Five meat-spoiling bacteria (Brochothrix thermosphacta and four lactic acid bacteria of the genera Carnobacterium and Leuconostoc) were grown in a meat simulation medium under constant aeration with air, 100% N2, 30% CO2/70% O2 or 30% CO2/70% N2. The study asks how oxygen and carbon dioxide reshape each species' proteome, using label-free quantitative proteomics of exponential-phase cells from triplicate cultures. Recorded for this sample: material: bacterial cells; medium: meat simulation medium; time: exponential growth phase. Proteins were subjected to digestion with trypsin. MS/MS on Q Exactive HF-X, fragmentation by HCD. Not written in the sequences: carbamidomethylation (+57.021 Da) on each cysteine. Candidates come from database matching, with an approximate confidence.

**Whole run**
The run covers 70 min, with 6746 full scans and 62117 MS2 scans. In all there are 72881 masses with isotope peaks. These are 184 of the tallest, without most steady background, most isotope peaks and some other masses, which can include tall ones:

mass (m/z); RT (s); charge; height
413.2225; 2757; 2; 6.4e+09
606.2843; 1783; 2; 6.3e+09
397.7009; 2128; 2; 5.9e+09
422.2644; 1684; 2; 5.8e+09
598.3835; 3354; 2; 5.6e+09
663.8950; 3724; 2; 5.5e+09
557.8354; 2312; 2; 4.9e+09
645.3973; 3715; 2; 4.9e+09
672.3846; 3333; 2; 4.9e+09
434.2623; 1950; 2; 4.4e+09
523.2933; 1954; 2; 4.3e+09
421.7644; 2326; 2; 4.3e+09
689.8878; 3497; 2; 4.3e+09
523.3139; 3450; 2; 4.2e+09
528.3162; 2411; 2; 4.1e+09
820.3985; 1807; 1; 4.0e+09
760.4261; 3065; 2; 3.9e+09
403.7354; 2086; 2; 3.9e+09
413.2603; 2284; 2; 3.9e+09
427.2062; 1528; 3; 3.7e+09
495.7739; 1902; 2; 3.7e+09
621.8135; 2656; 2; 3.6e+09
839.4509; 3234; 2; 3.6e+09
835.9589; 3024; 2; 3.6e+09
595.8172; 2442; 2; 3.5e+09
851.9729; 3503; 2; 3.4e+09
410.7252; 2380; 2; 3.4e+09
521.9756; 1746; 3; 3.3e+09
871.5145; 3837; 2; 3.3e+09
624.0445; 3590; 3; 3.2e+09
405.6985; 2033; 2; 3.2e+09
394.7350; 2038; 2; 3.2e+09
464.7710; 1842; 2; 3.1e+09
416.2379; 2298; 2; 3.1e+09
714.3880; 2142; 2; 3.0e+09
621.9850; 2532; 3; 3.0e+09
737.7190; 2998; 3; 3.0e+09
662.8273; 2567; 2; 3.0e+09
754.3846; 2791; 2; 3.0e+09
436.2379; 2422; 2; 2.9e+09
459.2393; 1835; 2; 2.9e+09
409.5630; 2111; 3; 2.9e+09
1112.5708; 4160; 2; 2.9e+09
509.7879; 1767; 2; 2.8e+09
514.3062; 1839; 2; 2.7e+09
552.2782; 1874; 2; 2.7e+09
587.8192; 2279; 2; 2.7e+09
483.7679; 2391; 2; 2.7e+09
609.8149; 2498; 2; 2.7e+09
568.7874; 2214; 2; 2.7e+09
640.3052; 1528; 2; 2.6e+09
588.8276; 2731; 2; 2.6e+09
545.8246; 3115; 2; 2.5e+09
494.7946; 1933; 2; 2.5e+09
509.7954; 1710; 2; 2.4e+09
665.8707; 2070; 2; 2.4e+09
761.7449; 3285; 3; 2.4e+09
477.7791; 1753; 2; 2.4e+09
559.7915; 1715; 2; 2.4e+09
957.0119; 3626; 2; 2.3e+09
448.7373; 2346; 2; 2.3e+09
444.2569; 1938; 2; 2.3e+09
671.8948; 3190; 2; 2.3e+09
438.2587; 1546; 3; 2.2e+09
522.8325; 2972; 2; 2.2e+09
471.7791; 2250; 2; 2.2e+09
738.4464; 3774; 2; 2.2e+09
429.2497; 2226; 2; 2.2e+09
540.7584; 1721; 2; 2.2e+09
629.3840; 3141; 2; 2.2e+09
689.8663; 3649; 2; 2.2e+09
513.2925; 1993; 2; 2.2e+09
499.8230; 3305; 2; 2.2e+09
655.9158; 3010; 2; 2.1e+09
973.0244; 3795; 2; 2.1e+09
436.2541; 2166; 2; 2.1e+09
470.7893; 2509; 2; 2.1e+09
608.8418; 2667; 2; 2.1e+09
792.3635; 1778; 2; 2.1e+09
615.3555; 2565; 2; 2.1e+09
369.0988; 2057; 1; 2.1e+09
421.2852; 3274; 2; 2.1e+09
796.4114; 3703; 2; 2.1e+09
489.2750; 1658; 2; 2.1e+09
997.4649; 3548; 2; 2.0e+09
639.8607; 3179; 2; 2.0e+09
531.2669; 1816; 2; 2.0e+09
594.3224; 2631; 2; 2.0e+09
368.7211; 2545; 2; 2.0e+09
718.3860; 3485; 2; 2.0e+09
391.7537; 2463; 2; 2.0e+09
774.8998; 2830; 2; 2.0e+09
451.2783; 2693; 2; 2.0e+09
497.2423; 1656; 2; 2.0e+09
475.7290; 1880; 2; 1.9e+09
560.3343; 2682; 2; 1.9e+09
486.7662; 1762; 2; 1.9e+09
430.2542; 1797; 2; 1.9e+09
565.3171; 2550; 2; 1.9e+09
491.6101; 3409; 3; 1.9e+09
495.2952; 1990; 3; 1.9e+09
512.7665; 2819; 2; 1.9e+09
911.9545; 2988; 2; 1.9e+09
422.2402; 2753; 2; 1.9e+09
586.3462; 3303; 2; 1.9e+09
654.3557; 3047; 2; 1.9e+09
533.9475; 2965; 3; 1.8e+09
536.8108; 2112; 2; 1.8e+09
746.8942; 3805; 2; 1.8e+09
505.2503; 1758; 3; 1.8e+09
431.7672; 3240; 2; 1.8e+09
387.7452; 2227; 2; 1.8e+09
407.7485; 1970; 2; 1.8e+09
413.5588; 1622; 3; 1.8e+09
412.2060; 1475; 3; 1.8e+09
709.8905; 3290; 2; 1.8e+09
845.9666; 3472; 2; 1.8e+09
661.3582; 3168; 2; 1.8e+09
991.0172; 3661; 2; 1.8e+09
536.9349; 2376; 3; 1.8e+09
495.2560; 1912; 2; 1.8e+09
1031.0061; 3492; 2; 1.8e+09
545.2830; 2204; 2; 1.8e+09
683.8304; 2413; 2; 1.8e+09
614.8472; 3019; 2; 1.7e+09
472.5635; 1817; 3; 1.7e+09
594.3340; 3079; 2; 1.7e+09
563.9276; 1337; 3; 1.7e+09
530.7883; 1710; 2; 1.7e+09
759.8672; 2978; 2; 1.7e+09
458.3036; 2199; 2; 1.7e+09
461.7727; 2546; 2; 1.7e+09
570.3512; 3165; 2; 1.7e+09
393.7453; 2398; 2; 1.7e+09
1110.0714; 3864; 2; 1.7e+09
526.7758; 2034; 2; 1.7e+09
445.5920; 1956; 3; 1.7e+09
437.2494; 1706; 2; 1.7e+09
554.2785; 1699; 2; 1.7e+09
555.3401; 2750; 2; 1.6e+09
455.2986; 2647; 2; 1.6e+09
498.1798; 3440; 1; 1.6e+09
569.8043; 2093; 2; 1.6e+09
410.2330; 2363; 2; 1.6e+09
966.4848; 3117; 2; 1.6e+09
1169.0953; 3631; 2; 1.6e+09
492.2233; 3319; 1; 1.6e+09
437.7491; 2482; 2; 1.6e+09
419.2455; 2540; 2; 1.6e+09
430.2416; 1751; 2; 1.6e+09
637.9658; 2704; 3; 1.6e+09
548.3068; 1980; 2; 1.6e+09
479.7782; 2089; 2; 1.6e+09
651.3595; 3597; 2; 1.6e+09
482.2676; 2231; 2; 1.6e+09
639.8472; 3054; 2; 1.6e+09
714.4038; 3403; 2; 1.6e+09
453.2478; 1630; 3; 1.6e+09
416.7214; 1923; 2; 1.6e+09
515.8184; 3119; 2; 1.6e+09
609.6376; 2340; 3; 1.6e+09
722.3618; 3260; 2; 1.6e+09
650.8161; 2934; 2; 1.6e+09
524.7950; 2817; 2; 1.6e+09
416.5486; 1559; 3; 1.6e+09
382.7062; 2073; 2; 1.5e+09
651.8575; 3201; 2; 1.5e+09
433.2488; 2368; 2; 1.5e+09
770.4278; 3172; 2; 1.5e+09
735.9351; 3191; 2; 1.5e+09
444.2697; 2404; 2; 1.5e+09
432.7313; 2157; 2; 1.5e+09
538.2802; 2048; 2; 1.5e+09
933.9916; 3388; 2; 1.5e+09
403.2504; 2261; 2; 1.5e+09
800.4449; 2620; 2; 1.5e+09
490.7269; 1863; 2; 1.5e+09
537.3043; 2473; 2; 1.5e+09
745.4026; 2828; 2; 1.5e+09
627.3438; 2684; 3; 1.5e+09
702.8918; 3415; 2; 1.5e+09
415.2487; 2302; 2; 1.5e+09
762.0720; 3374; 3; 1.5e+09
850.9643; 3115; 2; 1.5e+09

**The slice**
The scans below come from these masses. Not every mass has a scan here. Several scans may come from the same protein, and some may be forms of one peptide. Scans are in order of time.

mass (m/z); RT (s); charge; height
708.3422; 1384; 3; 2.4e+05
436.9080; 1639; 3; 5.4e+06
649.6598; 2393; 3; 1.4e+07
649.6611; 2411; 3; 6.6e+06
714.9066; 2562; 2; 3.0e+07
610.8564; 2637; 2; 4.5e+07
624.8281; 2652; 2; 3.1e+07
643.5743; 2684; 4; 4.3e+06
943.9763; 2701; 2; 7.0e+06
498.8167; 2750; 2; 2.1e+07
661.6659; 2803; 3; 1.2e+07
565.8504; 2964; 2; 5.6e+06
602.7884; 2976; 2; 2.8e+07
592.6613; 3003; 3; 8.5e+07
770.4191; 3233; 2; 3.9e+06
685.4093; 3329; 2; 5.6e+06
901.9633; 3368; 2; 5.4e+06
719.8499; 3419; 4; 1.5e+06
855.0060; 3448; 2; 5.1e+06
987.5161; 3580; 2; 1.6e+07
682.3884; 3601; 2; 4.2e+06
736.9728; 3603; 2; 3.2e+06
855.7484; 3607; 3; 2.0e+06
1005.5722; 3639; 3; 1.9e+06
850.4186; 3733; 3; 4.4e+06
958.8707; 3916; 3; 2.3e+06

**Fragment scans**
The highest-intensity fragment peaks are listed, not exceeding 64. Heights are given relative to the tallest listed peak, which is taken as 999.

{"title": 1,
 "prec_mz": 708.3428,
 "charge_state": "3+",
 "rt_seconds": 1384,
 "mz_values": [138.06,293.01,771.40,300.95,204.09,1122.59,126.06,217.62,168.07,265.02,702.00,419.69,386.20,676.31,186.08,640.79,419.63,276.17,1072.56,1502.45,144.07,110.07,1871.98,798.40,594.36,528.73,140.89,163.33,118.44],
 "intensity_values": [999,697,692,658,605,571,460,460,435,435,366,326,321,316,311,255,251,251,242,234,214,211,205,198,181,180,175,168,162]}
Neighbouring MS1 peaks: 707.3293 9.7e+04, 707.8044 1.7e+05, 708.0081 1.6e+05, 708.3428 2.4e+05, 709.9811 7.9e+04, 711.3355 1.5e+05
ID: no peptide assigned

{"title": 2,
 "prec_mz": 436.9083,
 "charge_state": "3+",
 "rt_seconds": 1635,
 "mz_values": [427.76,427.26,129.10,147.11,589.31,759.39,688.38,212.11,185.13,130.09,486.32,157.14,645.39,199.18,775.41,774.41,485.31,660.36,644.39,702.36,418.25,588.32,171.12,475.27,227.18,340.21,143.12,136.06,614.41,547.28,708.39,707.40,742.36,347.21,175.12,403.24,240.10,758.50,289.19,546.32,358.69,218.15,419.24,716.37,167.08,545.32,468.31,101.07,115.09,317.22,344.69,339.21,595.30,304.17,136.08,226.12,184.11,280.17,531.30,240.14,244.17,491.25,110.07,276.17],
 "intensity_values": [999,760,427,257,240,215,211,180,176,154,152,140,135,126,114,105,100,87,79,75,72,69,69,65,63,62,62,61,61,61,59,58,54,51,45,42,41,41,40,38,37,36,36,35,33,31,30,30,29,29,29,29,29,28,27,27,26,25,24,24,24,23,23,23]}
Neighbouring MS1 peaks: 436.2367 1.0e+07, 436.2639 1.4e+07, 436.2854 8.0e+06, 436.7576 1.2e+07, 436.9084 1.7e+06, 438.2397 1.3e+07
ID: none found

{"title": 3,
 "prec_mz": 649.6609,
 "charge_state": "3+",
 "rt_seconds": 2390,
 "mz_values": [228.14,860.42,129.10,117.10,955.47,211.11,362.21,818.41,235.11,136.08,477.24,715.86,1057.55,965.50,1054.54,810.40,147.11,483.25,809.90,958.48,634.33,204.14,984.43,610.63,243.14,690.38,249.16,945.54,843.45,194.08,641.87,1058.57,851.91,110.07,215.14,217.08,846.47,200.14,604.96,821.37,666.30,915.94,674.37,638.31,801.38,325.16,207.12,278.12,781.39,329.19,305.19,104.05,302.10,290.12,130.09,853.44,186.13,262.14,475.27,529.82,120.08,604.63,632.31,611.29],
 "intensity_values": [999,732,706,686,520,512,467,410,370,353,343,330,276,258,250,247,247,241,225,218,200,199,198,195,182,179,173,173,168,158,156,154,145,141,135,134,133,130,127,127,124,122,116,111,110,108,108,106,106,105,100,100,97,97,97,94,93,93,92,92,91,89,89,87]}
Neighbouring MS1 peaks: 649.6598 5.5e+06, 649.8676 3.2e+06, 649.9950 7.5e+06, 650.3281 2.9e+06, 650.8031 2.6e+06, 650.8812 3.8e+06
ID: VQTGMYNVVHGGNLN(deam)GTGK [99%]
From: Penicillin-binding protein (CKN69_12300, A0A7Z8CXM4)
Assigned peaks: imm(M) at 104.05, imm(H) at 110.07, y1-H2O at 129.10, y1-NH3 at 130.09, imm(Y) at 136.08, y1 at 147.11, y2-H2O at 186.13, a2 at 200.14, y2 at 204.14, b2-NH3 at 211.11, b2 at 228.14, internal YN at 278.12, internal TGM at 290.12, y3 at 305.19, b3 at 329.19, y4 at 362.21, y5 at 477.24, y13(2+) at 634.33, y14(2+) at 715.86, y15(2+) at 781.39, y9-NH3 at 801.38, y16(2+) at 809.90, y16(2+)+i at 810.40, y9 at 818.41, y17-NH3(2+) at 851.91, y17(2+) at 860.42, y18-NH3(2+) at 915.94, y10 at 955.47, y11 at 1054.54

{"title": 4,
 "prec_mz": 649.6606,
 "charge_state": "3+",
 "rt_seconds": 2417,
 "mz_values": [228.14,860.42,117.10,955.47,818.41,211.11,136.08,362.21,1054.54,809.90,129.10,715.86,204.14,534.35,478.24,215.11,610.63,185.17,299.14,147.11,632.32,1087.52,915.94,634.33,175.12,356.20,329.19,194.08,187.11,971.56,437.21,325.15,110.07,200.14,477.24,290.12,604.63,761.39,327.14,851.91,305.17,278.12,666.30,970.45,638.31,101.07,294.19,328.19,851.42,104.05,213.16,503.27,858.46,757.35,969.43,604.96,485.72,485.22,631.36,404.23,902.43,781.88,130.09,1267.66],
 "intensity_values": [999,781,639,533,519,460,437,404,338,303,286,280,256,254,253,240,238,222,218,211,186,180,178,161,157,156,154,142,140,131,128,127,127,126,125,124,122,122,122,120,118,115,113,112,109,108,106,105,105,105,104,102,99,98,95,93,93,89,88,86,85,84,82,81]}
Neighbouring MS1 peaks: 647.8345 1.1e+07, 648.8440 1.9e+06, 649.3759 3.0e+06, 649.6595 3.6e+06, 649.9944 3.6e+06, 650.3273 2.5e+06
The same precursor as scan 3 and at about the same time. The peaks in common include that scan's y5, y9, y10, y11, y13(2+), y14(2+), y16(2+) and y17(2+).
ID: VQTGMYNVVHGGNLN(deam)GTGK [99%]
From: Penicillin-binding protein (CKN69_12300, A0A7Z8CXM4)
Assigned peaks: imm(Q) at 101.07, imm(M) at 104.05, imm(H) at 110.07, y1-H2O at 129.10, y1-NH3 at 130.09, imm(Y) at 136.08, y1 at 147.11, y2-NH3 at 187.11, a2 at 200.14, y2 at 204.14, b2-NH3 at 211.11, b2 at 228.14, internal YN at 278.12, internal TGM at 290.12, b3 at 329.19, y4 at 362.21, y5 at 477.24, y10(2+) at 478.24, y13(2+) at 634.33, y14(2+) at 715.86, y8 at 761.39, y16(2+) at 809.90, y9 at 818.41, y17-H2O(2+) at 851.42, y17-NH3(2+) at 851.91, y17(2+) at 860.42, y18-NH3(2+) at 915.94, y10 at 955.47, y11 at 1054.54, y13 at 1267.66

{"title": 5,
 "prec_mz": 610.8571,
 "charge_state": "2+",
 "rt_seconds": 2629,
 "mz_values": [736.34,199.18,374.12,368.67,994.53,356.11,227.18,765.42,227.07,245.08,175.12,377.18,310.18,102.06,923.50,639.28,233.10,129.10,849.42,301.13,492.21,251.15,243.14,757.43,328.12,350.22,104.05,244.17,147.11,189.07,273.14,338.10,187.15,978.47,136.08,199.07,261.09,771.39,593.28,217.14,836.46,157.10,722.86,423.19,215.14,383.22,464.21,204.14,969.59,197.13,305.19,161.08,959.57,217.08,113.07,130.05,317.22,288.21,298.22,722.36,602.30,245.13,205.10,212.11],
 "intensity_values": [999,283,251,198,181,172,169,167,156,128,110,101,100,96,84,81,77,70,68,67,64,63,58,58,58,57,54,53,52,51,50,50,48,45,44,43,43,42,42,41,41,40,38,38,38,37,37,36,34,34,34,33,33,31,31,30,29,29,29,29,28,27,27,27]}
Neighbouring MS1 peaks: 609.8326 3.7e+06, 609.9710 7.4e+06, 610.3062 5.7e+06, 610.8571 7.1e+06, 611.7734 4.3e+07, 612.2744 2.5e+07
ID: LLASAPYSISAK [99%]
From: Penicillin-binding protein (CKN69_12300, A0A7Z8CXM4)
Assigned peaks: y1-H2O at 129.10, imm(Y) at 136.08, y1 at 147.11, a2 at 199.18, b2 at 227.18, b3 at 298.22, y3 at 305.19, y7(2+) at 383.22, y7 at 765.42, y8 at 836.46, y9 at 923.50, y10 at 994.53
Apparently also in the isolation window: EDELPFDSDR, 2+, precursor 611.77. Ions: y1 at 175.12, b2 at 245.08, b3 at 374.12, y3 at 377.18, y4 at 492.21, y5 at 639.28, y6 at 736.34, y7 at 849.42, y8 at 978.47

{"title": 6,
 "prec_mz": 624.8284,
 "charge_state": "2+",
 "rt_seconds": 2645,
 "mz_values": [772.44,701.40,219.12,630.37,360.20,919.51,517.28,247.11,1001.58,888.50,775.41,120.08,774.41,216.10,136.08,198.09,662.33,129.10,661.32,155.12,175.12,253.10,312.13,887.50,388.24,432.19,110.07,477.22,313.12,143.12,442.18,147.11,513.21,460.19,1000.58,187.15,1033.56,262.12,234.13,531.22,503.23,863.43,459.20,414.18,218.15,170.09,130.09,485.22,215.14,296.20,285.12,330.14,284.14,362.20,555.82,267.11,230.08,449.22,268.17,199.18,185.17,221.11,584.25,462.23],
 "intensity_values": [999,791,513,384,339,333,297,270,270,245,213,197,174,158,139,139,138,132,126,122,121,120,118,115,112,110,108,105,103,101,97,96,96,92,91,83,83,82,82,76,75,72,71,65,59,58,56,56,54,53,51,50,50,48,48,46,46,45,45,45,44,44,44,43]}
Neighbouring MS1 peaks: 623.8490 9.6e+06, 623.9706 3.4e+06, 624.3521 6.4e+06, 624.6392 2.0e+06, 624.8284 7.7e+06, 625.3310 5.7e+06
ID: GGTNFAAIENVR [99%]
From: Isopentenyl-diphosphate delta-isomerase (fni, A0A5F0MF57)
Assigned peaks: imm(F) at 120.08, y1 at 175.12, b3-H2O at 198.09, b3 at 216.10, internal NF-CO at 234.13, internal NF at 262.12, b4-H2O at 312.13, b4-NH3 at 313.12, b4 at 330.14, y3 at 388.24, a5 at 449.22, b5-H2O at 459.20, b5-NH3 at 460.19, b5 at 477.22, y4 at 517.28, b6-NH3 at 531.22, y5 at 630.37, y6 at 701.40, y7 at 772.44, y8 at 919.51, y9 at 1033.56
Apparently also in the isolation window: M(ox)VLILAQDEAK, 2+, precursor 623.85. Ions: y1 at 147.11, y2 at 218.15, b2 at 247.11, b3 at 360.20, y4 at 462.23, y6 at 661.32, y7 at 774.41, y8 at 887.50, y9 at 1000.58

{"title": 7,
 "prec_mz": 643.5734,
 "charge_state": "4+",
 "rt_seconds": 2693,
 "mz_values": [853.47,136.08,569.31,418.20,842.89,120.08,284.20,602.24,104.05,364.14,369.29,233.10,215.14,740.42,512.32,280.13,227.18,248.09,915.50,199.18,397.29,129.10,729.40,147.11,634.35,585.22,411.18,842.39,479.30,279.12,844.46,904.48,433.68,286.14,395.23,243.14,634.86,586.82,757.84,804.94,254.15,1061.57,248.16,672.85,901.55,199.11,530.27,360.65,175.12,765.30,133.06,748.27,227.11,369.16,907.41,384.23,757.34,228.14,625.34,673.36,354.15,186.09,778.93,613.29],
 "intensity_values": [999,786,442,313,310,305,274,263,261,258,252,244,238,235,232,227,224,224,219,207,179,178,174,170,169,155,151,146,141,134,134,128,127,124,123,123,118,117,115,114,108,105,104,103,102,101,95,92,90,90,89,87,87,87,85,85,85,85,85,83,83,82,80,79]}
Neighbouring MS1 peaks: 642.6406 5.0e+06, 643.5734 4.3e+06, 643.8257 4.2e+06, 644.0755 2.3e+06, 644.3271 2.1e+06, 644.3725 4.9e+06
ID: MGGQNNYTPEGTLDIDKDKVFTK [90%]
From: Penicillin-binding protein (CKN69_12300, A0A7Z8CXM4)
Assigned peaks: imm(M) at 104.05, imm(F) at 120.08, y1-H2O at 129.10, imm(Y) at 136.08, y1 at 147.11, y2 at 248.16, y3 at 395.23, y15(3+) at 569.31, b6-NH3 at 585.22, b6 at 602.24, internal PEGTLD at 613.29, y13(2+) at 740.42, b7-NH3 at 748.27, b7 at 765.30, y14(2+) at 804.94, y15-H2O(2+) at 844.46, y15(2+) at 853.47

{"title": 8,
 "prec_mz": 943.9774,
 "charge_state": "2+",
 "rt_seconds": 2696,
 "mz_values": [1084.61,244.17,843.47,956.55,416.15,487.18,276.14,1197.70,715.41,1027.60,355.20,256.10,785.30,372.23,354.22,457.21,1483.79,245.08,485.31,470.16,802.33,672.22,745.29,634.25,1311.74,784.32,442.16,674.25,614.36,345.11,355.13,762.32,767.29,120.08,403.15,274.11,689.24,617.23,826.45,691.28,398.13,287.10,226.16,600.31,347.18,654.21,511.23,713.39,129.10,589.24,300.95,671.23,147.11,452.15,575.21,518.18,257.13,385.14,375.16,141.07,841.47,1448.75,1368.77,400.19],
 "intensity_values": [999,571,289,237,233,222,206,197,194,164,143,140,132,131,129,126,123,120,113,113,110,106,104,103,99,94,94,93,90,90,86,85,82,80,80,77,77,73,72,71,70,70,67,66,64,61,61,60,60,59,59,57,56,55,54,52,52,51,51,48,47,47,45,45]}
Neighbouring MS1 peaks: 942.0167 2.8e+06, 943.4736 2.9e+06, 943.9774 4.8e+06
ID: GTDEN(deam)GNIGAIQTEIQPK as its M+1 isotope [90%]
From: Penicillin-binding protein (CKN69_12300, A0A7Z8CXM4)
Assigned peaks: y1-H2O at 129.10, b2-H2O at 141.07, y1 at 147.11, y2-H2O at 226.16, y2 at 244.17, internal DE at 245.08, b3-H2O at 256.10, b3 at 274.11, internal N(deam)GN at 287.10, y3-H2O at 354.22, y3-NH3 at 355.20, y3 at 372.23, a4 at 375.16, b4-H2O at 385.14, b4 at 403.15, internal EN(deam)GN at 416.15, y4 at 485.31, b5 at 518.18, b6 at 575.21, y5 at 614.36, b7-H2O at 671.23, b7-NH3 at 672.22, b7 at 689.24, y6 at 715.41, b8-H2O at 784.32, b8-NH3 at 785.30, b8 at 802.33, y7-NH3 at 826.45, y7 at 843.47, y8 at 956.55, y9 at 1027.60, y10 at 1084.61, y11 at 1197.70, y12 at 1311.74, y13 at 1368.77, y14 at 1483.79

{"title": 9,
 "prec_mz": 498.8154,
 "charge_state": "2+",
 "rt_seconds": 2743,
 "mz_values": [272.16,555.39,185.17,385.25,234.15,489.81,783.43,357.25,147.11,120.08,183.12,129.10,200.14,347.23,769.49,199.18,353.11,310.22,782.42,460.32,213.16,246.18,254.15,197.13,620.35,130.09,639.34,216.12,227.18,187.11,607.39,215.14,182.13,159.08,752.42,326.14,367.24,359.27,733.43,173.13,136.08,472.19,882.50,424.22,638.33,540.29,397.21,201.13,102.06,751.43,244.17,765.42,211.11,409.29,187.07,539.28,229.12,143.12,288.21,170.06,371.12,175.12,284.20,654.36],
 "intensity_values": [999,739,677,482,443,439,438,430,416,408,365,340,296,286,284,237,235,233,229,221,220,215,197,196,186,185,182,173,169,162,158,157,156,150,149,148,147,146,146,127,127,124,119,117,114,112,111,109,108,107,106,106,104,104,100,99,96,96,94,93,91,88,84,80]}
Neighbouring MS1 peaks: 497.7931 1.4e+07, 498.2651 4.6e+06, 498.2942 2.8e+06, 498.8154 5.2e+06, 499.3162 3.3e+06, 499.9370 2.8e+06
ID: QVDVPVIVK [99%]
From: Isopentenyl-diphosphate delta-isomerase (fni, A0A5F0MF57)
Assigned peaks: y1-H2O at 129.10, y1-NH3 at 130.09, y1 at 147.11, a2 at 200.14, b2-NH3 at 211.11, y2 at 246.18, internal PVI at 310.22, b3-NH3 at 326.14, y3 at 359.27, y7(2+) at 385.25, internal VPVI at 409.29, b4-H2O at 424.22, precursor-H2O(2+) at 489.81, y5 at 555.39, b6-H2O at 620.35, b7-H2O at 733.43, y7 at 769.49

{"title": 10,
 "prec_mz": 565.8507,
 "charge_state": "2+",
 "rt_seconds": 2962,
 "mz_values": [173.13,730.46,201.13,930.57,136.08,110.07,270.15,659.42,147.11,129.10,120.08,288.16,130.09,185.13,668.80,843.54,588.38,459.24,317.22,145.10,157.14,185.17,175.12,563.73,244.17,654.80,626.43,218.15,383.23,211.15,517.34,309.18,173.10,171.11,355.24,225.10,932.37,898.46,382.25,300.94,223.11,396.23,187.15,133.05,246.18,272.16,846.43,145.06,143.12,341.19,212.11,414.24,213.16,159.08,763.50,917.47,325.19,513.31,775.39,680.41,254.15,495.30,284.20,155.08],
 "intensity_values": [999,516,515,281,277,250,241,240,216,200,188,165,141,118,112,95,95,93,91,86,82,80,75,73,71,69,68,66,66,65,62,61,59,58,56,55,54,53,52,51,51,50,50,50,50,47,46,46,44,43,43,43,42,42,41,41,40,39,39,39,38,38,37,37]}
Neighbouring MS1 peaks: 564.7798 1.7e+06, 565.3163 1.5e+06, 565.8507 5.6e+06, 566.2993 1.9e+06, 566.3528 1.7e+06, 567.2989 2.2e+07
ID: SLSIAAASIVAK [99%]
From: Ribonuclease HII (rnhB, A0A2R8A097)
Assigned peaks: y1-H2O at 129.10, y1-NH3 at 130.09, internal VA-CO at 143.12, y1 at 147.11, internal IA-CO at 157.14, internal AS at 159.08, internal VA at 171.11, a2 at 173.13, internal IA at 185.13, internal IV-CO at 185.17, b2 at 201.13, internal IV at 213.16, y2 at 218.15, internal SIA-H2O at 254.15, b3-H2O at 270.15, internal SIA at 272.16, internal IVA at 284.20, b3 at 288.16, y3 at 317.22, b4-H2O at 383.23, y5 at 517.34, y6 at 588.38, y7 at 659.42, y8 at 730.46, y9 at 843.54, y10 at 930.57

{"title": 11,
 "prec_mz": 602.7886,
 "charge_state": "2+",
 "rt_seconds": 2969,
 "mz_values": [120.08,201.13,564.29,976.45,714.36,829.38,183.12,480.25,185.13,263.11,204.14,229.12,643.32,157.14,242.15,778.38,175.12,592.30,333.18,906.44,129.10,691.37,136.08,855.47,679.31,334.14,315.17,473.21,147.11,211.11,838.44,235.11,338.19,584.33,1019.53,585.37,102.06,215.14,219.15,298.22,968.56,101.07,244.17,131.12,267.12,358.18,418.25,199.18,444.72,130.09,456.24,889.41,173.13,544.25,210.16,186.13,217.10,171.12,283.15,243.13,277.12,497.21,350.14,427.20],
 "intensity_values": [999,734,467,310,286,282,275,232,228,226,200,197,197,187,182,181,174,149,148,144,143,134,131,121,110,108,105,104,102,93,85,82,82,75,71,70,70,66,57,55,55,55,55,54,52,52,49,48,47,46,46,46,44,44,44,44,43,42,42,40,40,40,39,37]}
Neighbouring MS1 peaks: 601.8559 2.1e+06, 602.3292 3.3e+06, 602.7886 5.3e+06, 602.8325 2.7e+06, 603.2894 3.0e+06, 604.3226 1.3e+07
ID: EVFDAYFEGK [99%]
From: Penicillin-binding protein (CKN69_12300, A0A7Z8CXM4)
Assigned peaks: a1 at 102.06, imm(F) at 120.08, y1-H2O at 129.10, y1-NH3 at 130.09, imm(Y) at 136.08, y1 at 147.11, y2-H2O at 186.13, a2 at 201.13, y2 at 204.14, b2-H2O at 211.11, b2 at 229.12, internal AY at 235.11, internal FD at 263.11, internal FE at 277.12, y3-H2O at 315.17, y3 at 333.18, internal FDA at 334.14, internal DAY at 350.14, b3-H2O at 358.18, b4-H2O at 473.21, y4 at 480.25, internal FDAY at 497.21, b5-H2O at 544.25, y5 at 643.32, y6 at 714.36, y7 at 829.38, y8 at 976.45

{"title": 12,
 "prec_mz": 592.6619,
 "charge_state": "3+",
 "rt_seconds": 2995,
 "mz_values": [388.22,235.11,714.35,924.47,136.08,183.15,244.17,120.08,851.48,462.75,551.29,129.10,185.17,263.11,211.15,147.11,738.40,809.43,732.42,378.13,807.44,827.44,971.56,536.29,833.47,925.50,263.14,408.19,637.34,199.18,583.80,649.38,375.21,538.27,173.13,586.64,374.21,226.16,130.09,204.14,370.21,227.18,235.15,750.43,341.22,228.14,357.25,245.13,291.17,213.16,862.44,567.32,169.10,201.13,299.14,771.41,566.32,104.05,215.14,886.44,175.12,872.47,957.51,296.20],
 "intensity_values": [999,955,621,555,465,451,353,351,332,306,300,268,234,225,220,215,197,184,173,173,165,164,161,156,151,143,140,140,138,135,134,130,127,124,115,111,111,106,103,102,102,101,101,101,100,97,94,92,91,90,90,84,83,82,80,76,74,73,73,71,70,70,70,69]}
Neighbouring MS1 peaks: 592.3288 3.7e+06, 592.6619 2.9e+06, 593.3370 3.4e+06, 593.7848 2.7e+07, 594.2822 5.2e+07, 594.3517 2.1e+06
ID: no peptide assigned

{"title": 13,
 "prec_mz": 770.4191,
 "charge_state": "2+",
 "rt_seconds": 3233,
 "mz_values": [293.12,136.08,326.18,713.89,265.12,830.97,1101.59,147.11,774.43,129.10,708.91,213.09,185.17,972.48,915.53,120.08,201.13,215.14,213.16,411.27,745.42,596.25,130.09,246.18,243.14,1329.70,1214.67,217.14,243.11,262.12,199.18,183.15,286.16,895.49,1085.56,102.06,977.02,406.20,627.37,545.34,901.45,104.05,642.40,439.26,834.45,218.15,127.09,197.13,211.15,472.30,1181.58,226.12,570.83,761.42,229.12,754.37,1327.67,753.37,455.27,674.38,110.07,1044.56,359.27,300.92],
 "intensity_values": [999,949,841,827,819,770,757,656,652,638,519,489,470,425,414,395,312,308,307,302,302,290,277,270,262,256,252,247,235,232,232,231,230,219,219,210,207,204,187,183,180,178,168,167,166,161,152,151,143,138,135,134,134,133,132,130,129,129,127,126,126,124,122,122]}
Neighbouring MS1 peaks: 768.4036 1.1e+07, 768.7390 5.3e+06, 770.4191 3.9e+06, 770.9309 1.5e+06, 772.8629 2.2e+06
ID: VINQLAFDIYSEK [95%]
From: DUF5105 domain-containing protein (CKN69_12835, A0A5F0MSQ7)
Assigned peaks: imm(E) at 102.06, imm(F) at 120.08, y1-H2O at 129.10, y1-NH3 at 130.09, imm(Y) at 136.08, y1 at 147.11, a2 at 185.17, b2 at 213.16, b4 at 455.27, y6 at 754.37, precursor-H2O(2+) at 761.42, y7 at 901.45, y8 at 972.48, y9 at 1085.56, y11 at 1327.67
Apparently also in the isolation window: LPDIGEGIAEGEIVK, 2+, precursor 770.43. Ions: b2 at 211.15, y2 at 246.18, b3 at 326.18, y3 at 359.27, b4 at 439.26, y5 at 545.34, y6 at 674.38, y7 at 745.42, y9 at 915.53, y11 at 1101.59, b12 at 1181.58, y12 at 1214.67, y13 at 1329.70

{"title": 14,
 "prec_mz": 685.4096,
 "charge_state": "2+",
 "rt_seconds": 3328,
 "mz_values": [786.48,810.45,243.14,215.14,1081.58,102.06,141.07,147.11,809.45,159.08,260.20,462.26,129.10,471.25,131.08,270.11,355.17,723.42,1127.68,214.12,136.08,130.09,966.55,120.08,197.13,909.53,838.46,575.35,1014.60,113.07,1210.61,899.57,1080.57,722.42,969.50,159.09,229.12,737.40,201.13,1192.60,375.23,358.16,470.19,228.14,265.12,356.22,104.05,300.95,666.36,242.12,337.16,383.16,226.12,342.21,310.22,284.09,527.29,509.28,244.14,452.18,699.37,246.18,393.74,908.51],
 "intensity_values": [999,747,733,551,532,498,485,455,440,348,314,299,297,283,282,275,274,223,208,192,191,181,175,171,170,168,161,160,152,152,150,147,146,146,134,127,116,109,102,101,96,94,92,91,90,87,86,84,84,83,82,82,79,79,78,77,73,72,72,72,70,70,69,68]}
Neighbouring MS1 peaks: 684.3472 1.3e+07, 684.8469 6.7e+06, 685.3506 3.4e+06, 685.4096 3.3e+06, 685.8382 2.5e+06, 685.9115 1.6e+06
ID: LELDIPQTSIIK [99%]
From: Ribonuclease HII (rnhB, A0A2R8A097)
Assigned peaks: imm(E) at 102.06, y1-H2O at 129.10, y1-NH3 at 130.09, y1 at 147.11, a2 at 215.14, b2 at 243.14, y2 at 260.20, internal LDI at 342.21, b3 at 356.22, internal ELD at 358.16, y7(2+) at 393.74, b4 at 471.25, internal PQTSI at 527.29, y7 at 786.48, b7 at 809.45, y8 at 899.57, y9 at 1014.60, y10 at 1127.68

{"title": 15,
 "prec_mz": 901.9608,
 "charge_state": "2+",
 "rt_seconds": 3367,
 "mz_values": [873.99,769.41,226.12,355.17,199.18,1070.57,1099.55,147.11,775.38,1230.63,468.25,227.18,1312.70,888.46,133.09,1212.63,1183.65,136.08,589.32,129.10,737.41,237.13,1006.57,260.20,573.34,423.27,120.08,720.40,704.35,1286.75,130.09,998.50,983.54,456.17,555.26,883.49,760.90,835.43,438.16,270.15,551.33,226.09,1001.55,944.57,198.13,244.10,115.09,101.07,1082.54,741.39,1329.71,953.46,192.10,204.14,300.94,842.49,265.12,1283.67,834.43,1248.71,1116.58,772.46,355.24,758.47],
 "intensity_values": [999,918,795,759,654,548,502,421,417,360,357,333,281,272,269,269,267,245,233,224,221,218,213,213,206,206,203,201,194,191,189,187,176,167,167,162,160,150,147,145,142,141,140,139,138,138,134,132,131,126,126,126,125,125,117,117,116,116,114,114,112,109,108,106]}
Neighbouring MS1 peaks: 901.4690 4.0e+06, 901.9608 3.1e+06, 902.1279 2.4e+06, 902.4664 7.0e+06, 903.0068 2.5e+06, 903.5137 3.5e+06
ID: FSSPTAITYDFPDTLK [99%]
From: DUF2334 domain-containing protein (CKN69_04585, A0A5F0MFU2)
Assigned peaks: imm(F) at 120.08, y1-H2O at 129.10, y1-NH3 at 130.09, imm(Y) at 136.08, y1 at 147.11, y2 at 260.20, y6 at 720.40, y13(2+) at 741.39, y7 at 835.43, y8 at 998.50, y9 at 1099.55, y10 at 1212.63, y11 at 1283.67

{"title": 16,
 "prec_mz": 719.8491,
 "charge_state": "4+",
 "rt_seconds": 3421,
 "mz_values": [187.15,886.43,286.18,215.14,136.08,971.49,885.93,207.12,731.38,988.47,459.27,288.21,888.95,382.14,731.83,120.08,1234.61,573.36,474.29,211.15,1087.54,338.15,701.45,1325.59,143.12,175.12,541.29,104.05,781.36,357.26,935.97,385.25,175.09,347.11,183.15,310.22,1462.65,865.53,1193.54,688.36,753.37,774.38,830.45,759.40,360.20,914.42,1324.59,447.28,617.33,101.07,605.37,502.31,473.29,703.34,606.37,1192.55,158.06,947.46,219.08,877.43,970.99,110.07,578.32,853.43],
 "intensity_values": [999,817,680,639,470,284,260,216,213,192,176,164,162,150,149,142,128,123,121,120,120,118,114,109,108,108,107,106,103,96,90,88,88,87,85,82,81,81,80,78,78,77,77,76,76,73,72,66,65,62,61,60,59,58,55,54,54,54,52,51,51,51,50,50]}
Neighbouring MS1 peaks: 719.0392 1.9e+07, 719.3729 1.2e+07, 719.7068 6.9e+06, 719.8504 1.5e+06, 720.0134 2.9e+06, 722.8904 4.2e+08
ID: QSDYDALAFVHHSFPEMAVNDVDIR [60%]
From: Isopentenyl-diphosphate delta-isomerase (fni, A0A5F0MF57), if the peptide is right
Assigned peaks: a1 at 101.07, imm(M) at 104.05, imm(H) at 110.07, imm(F) at 120.08, imm(Y) at 136.08, y1 at 175.12, y2 at 288.21, y4 at 502.31, y12(2+) at 703.34, y6 at 731.38, y7 at 830.45, b16-NH3(2+) at 914.42
Apparently also in the isolation window: TLAVPIVHMMDTAAEDGNIR, 3+, precursor 718.70. Ions: b2 at 215.14, b3 at 286.18, b4 at 385.25, y4 at 459.27, y7 at 774.38, y11 at 1192.55

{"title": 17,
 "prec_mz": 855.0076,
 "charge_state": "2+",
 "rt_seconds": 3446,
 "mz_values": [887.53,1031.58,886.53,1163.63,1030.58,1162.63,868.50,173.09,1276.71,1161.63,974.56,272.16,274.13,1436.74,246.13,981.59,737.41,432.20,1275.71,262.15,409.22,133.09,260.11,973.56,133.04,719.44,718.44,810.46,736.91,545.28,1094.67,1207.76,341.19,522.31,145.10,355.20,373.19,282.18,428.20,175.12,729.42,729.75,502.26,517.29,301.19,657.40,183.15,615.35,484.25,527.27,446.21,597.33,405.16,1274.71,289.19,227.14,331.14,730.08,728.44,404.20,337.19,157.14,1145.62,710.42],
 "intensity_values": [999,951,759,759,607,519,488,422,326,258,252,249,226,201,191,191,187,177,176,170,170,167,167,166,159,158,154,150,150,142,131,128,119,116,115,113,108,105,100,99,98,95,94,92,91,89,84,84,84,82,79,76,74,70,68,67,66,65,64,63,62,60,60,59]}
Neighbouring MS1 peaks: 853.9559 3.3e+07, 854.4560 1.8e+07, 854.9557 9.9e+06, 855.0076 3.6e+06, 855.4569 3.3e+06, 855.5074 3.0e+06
ID: LSDSVLLLPNPQTIAK [90%]
From: DUF2334 domain-containing protein (CKN69_04585, A0A5F0MFU2)
Assigned peaks: b5-H2O at 484.25, b5 at 502.26, b6-H2O at 597.33, b6 at 615.35, y6 at 657.40, b7-H2O at 710.42, b7 at 728.44, y8 at 868.50, y9 at 981.59, y10 at 1094.67, y11 at 1207.76
Apparently also in the isolation window: TAVCLMGSPAPVLFSR, 2+, precursor 853.46. Ions: b2 at 173.09, y1 at 175.12, y2 at 262.15, b3 at 272.16, y3 at 409.22, b4 at 432.20, y4 at 522.31, b5 at 545.28, y6 at 718.44, y8 at 886.53, y9 at 973.56, y10 at 1030.58, y11 at 1161.63, y12 at 1274.71

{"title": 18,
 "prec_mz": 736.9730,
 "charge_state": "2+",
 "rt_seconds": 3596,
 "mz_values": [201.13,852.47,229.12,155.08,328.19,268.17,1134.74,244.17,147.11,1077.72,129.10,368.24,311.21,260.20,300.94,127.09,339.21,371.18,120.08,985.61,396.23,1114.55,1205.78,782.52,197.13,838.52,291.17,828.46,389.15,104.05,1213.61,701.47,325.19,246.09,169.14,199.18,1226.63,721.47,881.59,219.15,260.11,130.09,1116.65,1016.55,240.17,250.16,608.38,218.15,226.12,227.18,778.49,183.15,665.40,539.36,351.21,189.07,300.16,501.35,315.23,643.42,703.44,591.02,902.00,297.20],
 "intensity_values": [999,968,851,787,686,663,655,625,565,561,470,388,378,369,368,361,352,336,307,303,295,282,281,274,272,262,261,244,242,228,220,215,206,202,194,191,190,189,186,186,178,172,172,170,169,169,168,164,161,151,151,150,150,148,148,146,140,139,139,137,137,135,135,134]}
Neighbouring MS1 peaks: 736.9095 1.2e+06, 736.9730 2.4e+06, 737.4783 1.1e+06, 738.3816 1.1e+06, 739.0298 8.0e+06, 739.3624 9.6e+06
ID: GPLAGPVVAAAVILPK [99%]
From: Ribonuclease HII (rnhB, A0A2R8A097)
Assigned peaks: a2 at 127.09, y1-H2O at 129.10, y1-NH3 at 130.09, y1 at 147.11, b2 at 155.08, internal AGP at 226.12, a3 at 240.17, y2 at 244.17, b3-H2O at 250.16, b3 at 268.17, a4 at 311.21, internal AGPV at 325.19, b4 at 339.21, a5 at 368.24, b5 at 396.23, y11(2+) at 539.36, y8 at 782.52, y9 at 881.59, y11 at 1077.72, y12 at 1134.74, y13 at 1205.78

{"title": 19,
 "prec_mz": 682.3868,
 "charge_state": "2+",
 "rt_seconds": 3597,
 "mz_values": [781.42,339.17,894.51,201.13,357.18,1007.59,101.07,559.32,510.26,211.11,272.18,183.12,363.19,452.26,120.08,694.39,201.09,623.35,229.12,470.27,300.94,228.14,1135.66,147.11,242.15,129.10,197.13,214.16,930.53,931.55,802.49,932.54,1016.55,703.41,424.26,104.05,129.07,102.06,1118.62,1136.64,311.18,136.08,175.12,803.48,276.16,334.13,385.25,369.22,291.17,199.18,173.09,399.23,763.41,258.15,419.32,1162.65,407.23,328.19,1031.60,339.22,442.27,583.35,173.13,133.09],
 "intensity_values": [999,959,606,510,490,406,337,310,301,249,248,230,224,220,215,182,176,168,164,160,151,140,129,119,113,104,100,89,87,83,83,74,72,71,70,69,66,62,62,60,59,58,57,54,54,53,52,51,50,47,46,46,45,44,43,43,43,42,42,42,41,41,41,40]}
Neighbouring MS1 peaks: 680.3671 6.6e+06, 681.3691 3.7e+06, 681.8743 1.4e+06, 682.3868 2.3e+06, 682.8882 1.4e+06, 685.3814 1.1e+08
ID: EVQLISAIFSEK [99%]
From: ABC transporter domain-containing protein (CKN69_01415, A0A2R7ZYK5)
Assigned peaks: imm(Q) at 101.07, a1 at 102.06, imm(F) at 120.08, y1-H2O at 129.10, y1 at 147.11, a2 at 201.13, b2-H2O at 211.11, internal QL-CO at 214.16, internal VQ at 228.14, b2 at 229.12, internal QL at 242.15, y2-H2O at 258.15, y2 at 276.16, b3-H2O at 339.17, b3 at 357.18, y3 at 363.19, internal LISA at 385.25, a4 at 442.27, b4-H2O at 452.26, b4 at 470.27, y4 at 510.26, y10-H2O(2+) at 559.32, b5 at 583.35, y5 at 623.35, y6 at 694.39, y7-H2O at 763.41, y7 at 781.42, y8 at 894.51, y9 at 1007.59, y10-NH3 at 1118.62, y10 at 1135.66

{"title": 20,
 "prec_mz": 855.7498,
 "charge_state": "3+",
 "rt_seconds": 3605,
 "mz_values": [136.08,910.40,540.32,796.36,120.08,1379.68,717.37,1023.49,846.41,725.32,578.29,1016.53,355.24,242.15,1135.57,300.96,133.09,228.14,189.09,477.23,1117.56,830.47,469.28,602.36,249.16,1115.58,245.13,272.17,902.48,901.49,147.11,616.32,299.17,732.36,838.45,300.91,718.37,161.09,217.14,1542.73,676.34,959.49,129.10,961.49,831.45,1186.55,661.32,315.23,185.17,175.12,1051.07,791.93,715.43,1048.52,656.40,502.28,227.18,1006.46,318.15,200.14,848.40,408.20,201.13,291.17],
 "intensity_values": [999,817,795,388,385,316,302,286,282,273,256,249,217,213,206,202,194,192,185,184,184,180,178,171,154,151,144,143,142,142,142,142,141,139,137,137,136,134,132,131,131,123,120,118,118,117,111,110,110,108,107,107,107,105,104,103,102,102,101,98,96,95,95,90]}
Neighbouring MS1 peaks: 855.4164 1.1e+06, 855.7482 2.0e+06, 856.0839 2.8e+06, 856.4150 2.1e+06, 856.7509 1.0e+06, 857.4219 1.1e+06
ID: TSFLDFHLSSPFYINAM(ox)TGGSEK [99%]
From: Isopentenyl-diphosphate delta-isomerase (fni, A0A5F0MF57)
Assigned peaks: imm(F) at 120.08, y1-H2O at 129.10, imm(Y) at 136.08, y1 at 147.11, a2 at 161.09, b2 at 189.09, internal IN-CO at 200.14, internal LS at 201.13, internal PF-CO at 217.14, internal IN at 228.14, internal PF at 245.13, internal INA at 299.17, b3-H2O at 318.15, internal PFY at 408.20, y5 at 477.23, y6 at 578.29, y7-CH4SO at 661.32, y7 at 725.32, y8-CH4SO at 732.36, y8 at 796.36, y9-CH4SO at 846.41, b7 at 848.40, y9 at 910.40, y10-CH4SO at 959.49, b8 at 961.49, y10-NH3 at 1006.46, y10 at 1023.49, b9 at 1048.52, b10-H2O at 1117.56, b10 at 1135.57, y11 at 1186.55, b12 at 1379.68, b13 at 1542.73

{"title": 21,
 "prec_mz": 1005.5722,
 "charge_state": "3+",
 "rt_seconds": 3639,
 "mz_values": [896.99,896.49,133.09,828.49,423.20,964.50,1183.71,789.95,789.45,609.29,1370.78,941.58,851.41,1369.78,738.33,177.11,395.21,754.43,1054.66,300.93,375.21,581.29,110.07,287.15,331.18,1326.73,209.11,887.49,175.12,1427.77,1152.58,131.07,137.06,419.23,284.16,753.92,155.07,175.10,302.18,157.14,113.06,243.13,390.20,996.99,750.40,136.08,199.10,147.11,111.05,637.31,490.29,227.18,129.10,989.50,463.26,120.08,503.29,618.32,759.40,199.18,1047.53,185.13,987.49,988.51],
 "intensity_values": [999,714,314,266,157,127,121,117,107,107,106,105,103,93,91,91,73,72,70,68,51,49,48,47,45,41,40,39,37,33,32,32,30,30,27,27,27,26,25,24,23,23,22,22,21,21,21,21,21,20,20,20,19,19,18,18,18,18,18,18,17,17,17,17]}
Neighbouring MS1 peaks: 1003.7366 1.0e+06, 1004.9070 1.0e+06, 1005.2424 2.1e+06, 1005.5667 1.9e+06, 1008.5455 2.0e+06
ID: unidentified

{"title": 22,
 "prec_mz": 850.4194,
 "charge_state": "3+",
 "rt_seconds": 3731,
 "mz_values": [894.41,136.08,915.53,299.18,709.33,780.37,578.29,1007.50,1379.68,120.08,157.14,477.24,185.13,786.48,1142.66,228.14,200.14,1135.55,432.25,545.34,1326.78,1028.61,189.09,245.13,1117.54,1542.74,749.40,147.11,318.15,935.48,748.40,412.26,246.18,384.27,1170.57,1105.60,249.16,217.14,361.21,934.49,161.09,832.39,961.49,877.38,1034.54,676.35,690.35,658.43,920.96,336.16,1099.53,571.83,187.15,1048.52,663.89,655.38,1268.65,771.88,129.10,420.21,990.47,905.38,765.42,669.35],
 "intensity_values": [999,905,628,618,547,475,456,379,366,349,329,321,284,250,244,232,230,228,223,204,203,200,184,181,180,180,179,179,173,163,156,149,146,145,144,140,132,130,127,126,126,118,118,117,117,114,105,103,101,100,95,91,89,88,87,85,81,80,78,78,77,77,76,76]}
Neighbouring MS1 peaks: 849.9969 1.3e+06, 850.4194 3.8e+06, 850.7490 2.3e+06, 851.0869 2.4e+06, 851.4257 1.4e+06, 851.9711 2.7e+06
Compared with scan 20, the neutral mass is about 15.99 Da lighter. Recurring here: that scan's b8, b9, b10, b12, b13, y1, y5 and y6. Shifted by that mass: that scan's y7 to 709.33, y8 to 780.37, y9 to 894.41, y10 to 1007.50, y11 to 1170.57.
ID: TSFLDFHLSSPFYINAMTGGSEK [99%]
From: Isopentenyl-diphosphate delta-isomerase (fni, A0A5F0MF57)
Assigned peaks: imm(F) at 120.08, y1-H2O at 129.10, imm(Y) at 136.08, y1 at 147.11, a2 at 161.09, b2 at 189.09, internal IN-CO at 200.14, internal PF-CO at 217.14, internal IN at 228.14, internal PF at 245.13, internal INA at 299.18, b3-H2O at 318.15, b3 at 336.16, y4 at 420.21, y5 at 477.24, y6 at 578.29, b12(2+) at 690.35, y7 at 709.33, b13(2+) at 771.88, y8 at 780.37, y9-NH3 at 877.38, y9 at 894.41, b16(2+) at 920.96, b8 at 961.49, y10-NH3 at 990.47, y10 at 1007.50, b9 at 1048.52, b10-H2O at 1117.54, b10 at 1135.55, y11 at 1170.57, b12 at 1379.68, b13 at 1542.74

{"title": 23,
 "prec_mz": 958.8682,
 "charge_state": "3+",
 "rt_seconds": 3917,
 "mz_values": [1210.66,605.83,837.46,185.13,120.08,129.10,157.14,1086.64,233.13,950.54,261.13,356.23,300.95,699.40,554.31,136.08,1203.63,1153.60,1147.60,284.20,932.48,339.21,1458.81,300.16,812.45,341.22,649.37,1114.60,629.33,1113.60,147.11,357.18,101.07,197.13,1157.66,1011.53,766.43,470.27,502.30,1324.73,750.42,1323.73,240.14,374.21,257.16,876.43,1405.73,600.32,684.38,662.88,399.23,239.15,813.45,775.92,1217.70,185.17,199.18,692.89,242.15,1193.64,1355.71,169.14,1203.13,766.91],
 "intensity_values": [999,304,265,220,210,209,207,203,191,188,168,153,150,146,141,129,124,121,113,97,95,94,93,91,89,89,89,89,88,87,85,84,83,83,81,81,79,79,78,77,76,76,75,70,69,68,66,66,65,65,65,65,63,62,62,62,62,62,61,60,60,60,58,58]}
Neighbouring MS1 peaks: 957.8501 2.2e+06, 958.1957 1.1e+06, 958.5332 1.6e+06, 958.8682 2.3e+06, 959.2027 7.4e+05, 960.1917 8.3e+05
ID: QKVPVGYLLTDSTFIPYLSTFQNIK as its M+2 isotope [90%]
From: ABC transporter domain-containing protein (CKN69_01415, A0A2R7ZYK5)
Assigned peaks: a1 at 101.07, imm(F) at 120.08, y1-H2O at 129.10, imm(Y) at 136.08, y1 at 147.11, internal VP-CO at 169.14, internal VP at 197.13, internal PY-CO at 233.13, b2-H2O at 239.15, b2-NH3 at 240.14, b2 at 257.16, internal PY at 261.13, b3-NH3 at 339.21, b3 at 356.23, internal IPY at 374.21, y4 at 502.30, y10(2+) at 605.83, y5 at 649.37, b13-H2O(2+) at 692.89, y6 at 750.42, b14-NH3(2+) at 766.91, y7 at 837.46, y8 at 950.54, y9 at 1113.60, y9+i at 1114.60, y10-NH3 at 1193.64, y10 at 1210.66, y11 at 1323.73, y11+i at 1324.73

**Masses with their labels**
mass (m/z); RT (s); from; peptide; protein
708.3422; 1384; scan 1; not assigned; -
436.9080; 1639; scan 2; not assigned; -
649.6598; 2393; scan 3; VQTGMYNVVHGGNLN(deam)GTGK; Penicillin-binding protein (A0A7Z8CXM4)
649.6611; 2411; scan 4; VQTGMYNVVHGGNLN(deam)GTGK; Penicillin-binding protein (A0A7Z8CXM4)
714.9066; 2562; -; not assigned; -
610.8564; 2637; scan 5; LLASAPYSISAK; Penicillin-binding protein (A0A7Z8CXM4)
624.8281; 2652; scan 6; GGTNFAAIENVR; fni
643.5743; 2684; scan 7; MGGQNNYTPEGTLDIDKDKVFTK; Penicillin-binding protein (A0A7Z8CXM4)
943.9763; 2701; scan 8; GTDEN(deam)GNIGAIQTEIQPK as its M+1 isotope; Penicillin-binding protein (A0A7Z8CXM4)
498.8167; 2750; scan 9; QVDVPVIVK; fni
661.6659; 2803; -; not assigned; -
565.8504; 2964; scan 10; SLSIAAASIVAK; rnhB
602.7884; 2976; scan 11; EVFDAYFEGK; Penicillin-binding protein (A0A7Z8CXM4)
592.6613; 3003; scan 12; not assigned; -
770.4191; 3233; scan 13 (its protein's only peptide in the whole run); VINQLAFDIYSEK; DUF5105 domain-containing protein (A0A5F0MSQ7) (rests on one peptide)
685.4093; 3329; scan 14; LELDIPQTSIIK; rnhB
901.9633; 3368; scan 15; FSSPTAITYDFPDTLK; DUF2334 domain-containing protein (A0A5F0MFU2)
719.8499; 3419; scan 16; QSDYDALAFVHHSFPEMAVNDVDIR (uncertain); fni, if the peptide is right
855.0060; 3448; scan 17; LSDSVLLLPNPQTIAK; DUF2334 domain-containing protein (A0A5F0MFU2)
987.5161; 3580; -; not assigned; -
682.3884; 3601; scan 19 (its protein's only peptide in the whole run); EVQLISAIFSEK; ABC transporter domain-containing protein (A0A2R7ZYK5) (rests on one peptide)
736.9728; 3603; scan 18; GPLAGPVVAAAVILPK; rnhB
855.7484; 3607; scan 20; TSFLDFHLSSPFYINAM(ox)TGGSEK; fni
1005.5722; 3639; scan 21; not assigned; -
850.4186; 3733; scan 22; TSFLDFHLSSPFYINAMTGGSEK; fni
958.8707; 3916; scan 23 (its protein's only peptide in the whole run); QKVPVGYLLTDSTFIPYLSTFQNIK as its M+2 isotope; ABC transporter domain-containing protein (A0A2R7ZYK5) (rests on one peptide)

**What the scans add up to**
- Scans 3, 4, 5, 7, 8 and 11: 5 peptides of Penicillin-binding protein (CKN69_12300, A0A7Z8CXM4). These scans cover residues 446-468, 543-560, 575-605 and 665-674 of its 676 residues.
- Scans 6, 9, 20 and 22: 3 peptides of Isopentenyl-diphosphate delta-isomerase (fni, A0A5F0MF57). These scans cover residues 48-70, 176-184 and 212-223 of its 351 residues. Scan 16 may belong here too.
- Scans 10, 14 and 18: 3 peptides of Ribonuclease HII (rnhB, A0A2R8A097). These scans cover residues 84-99, 175-186 and 191-202 of its 260 residues.
- Scans 15 and 17: 2 peptides of DUF2334 domain-containing protein (CKN69_04585, A0A5F0MFU2). These scans cover residues 345-360 and 396-411 of its 522 residues.
- Scans 19 and 23: 2 peptides of ABC transporter domain-containing protein (CKN69_01415, A0A2R7ZYK5). These scans cover residues 45-69 and 114-125 of its 192 residues.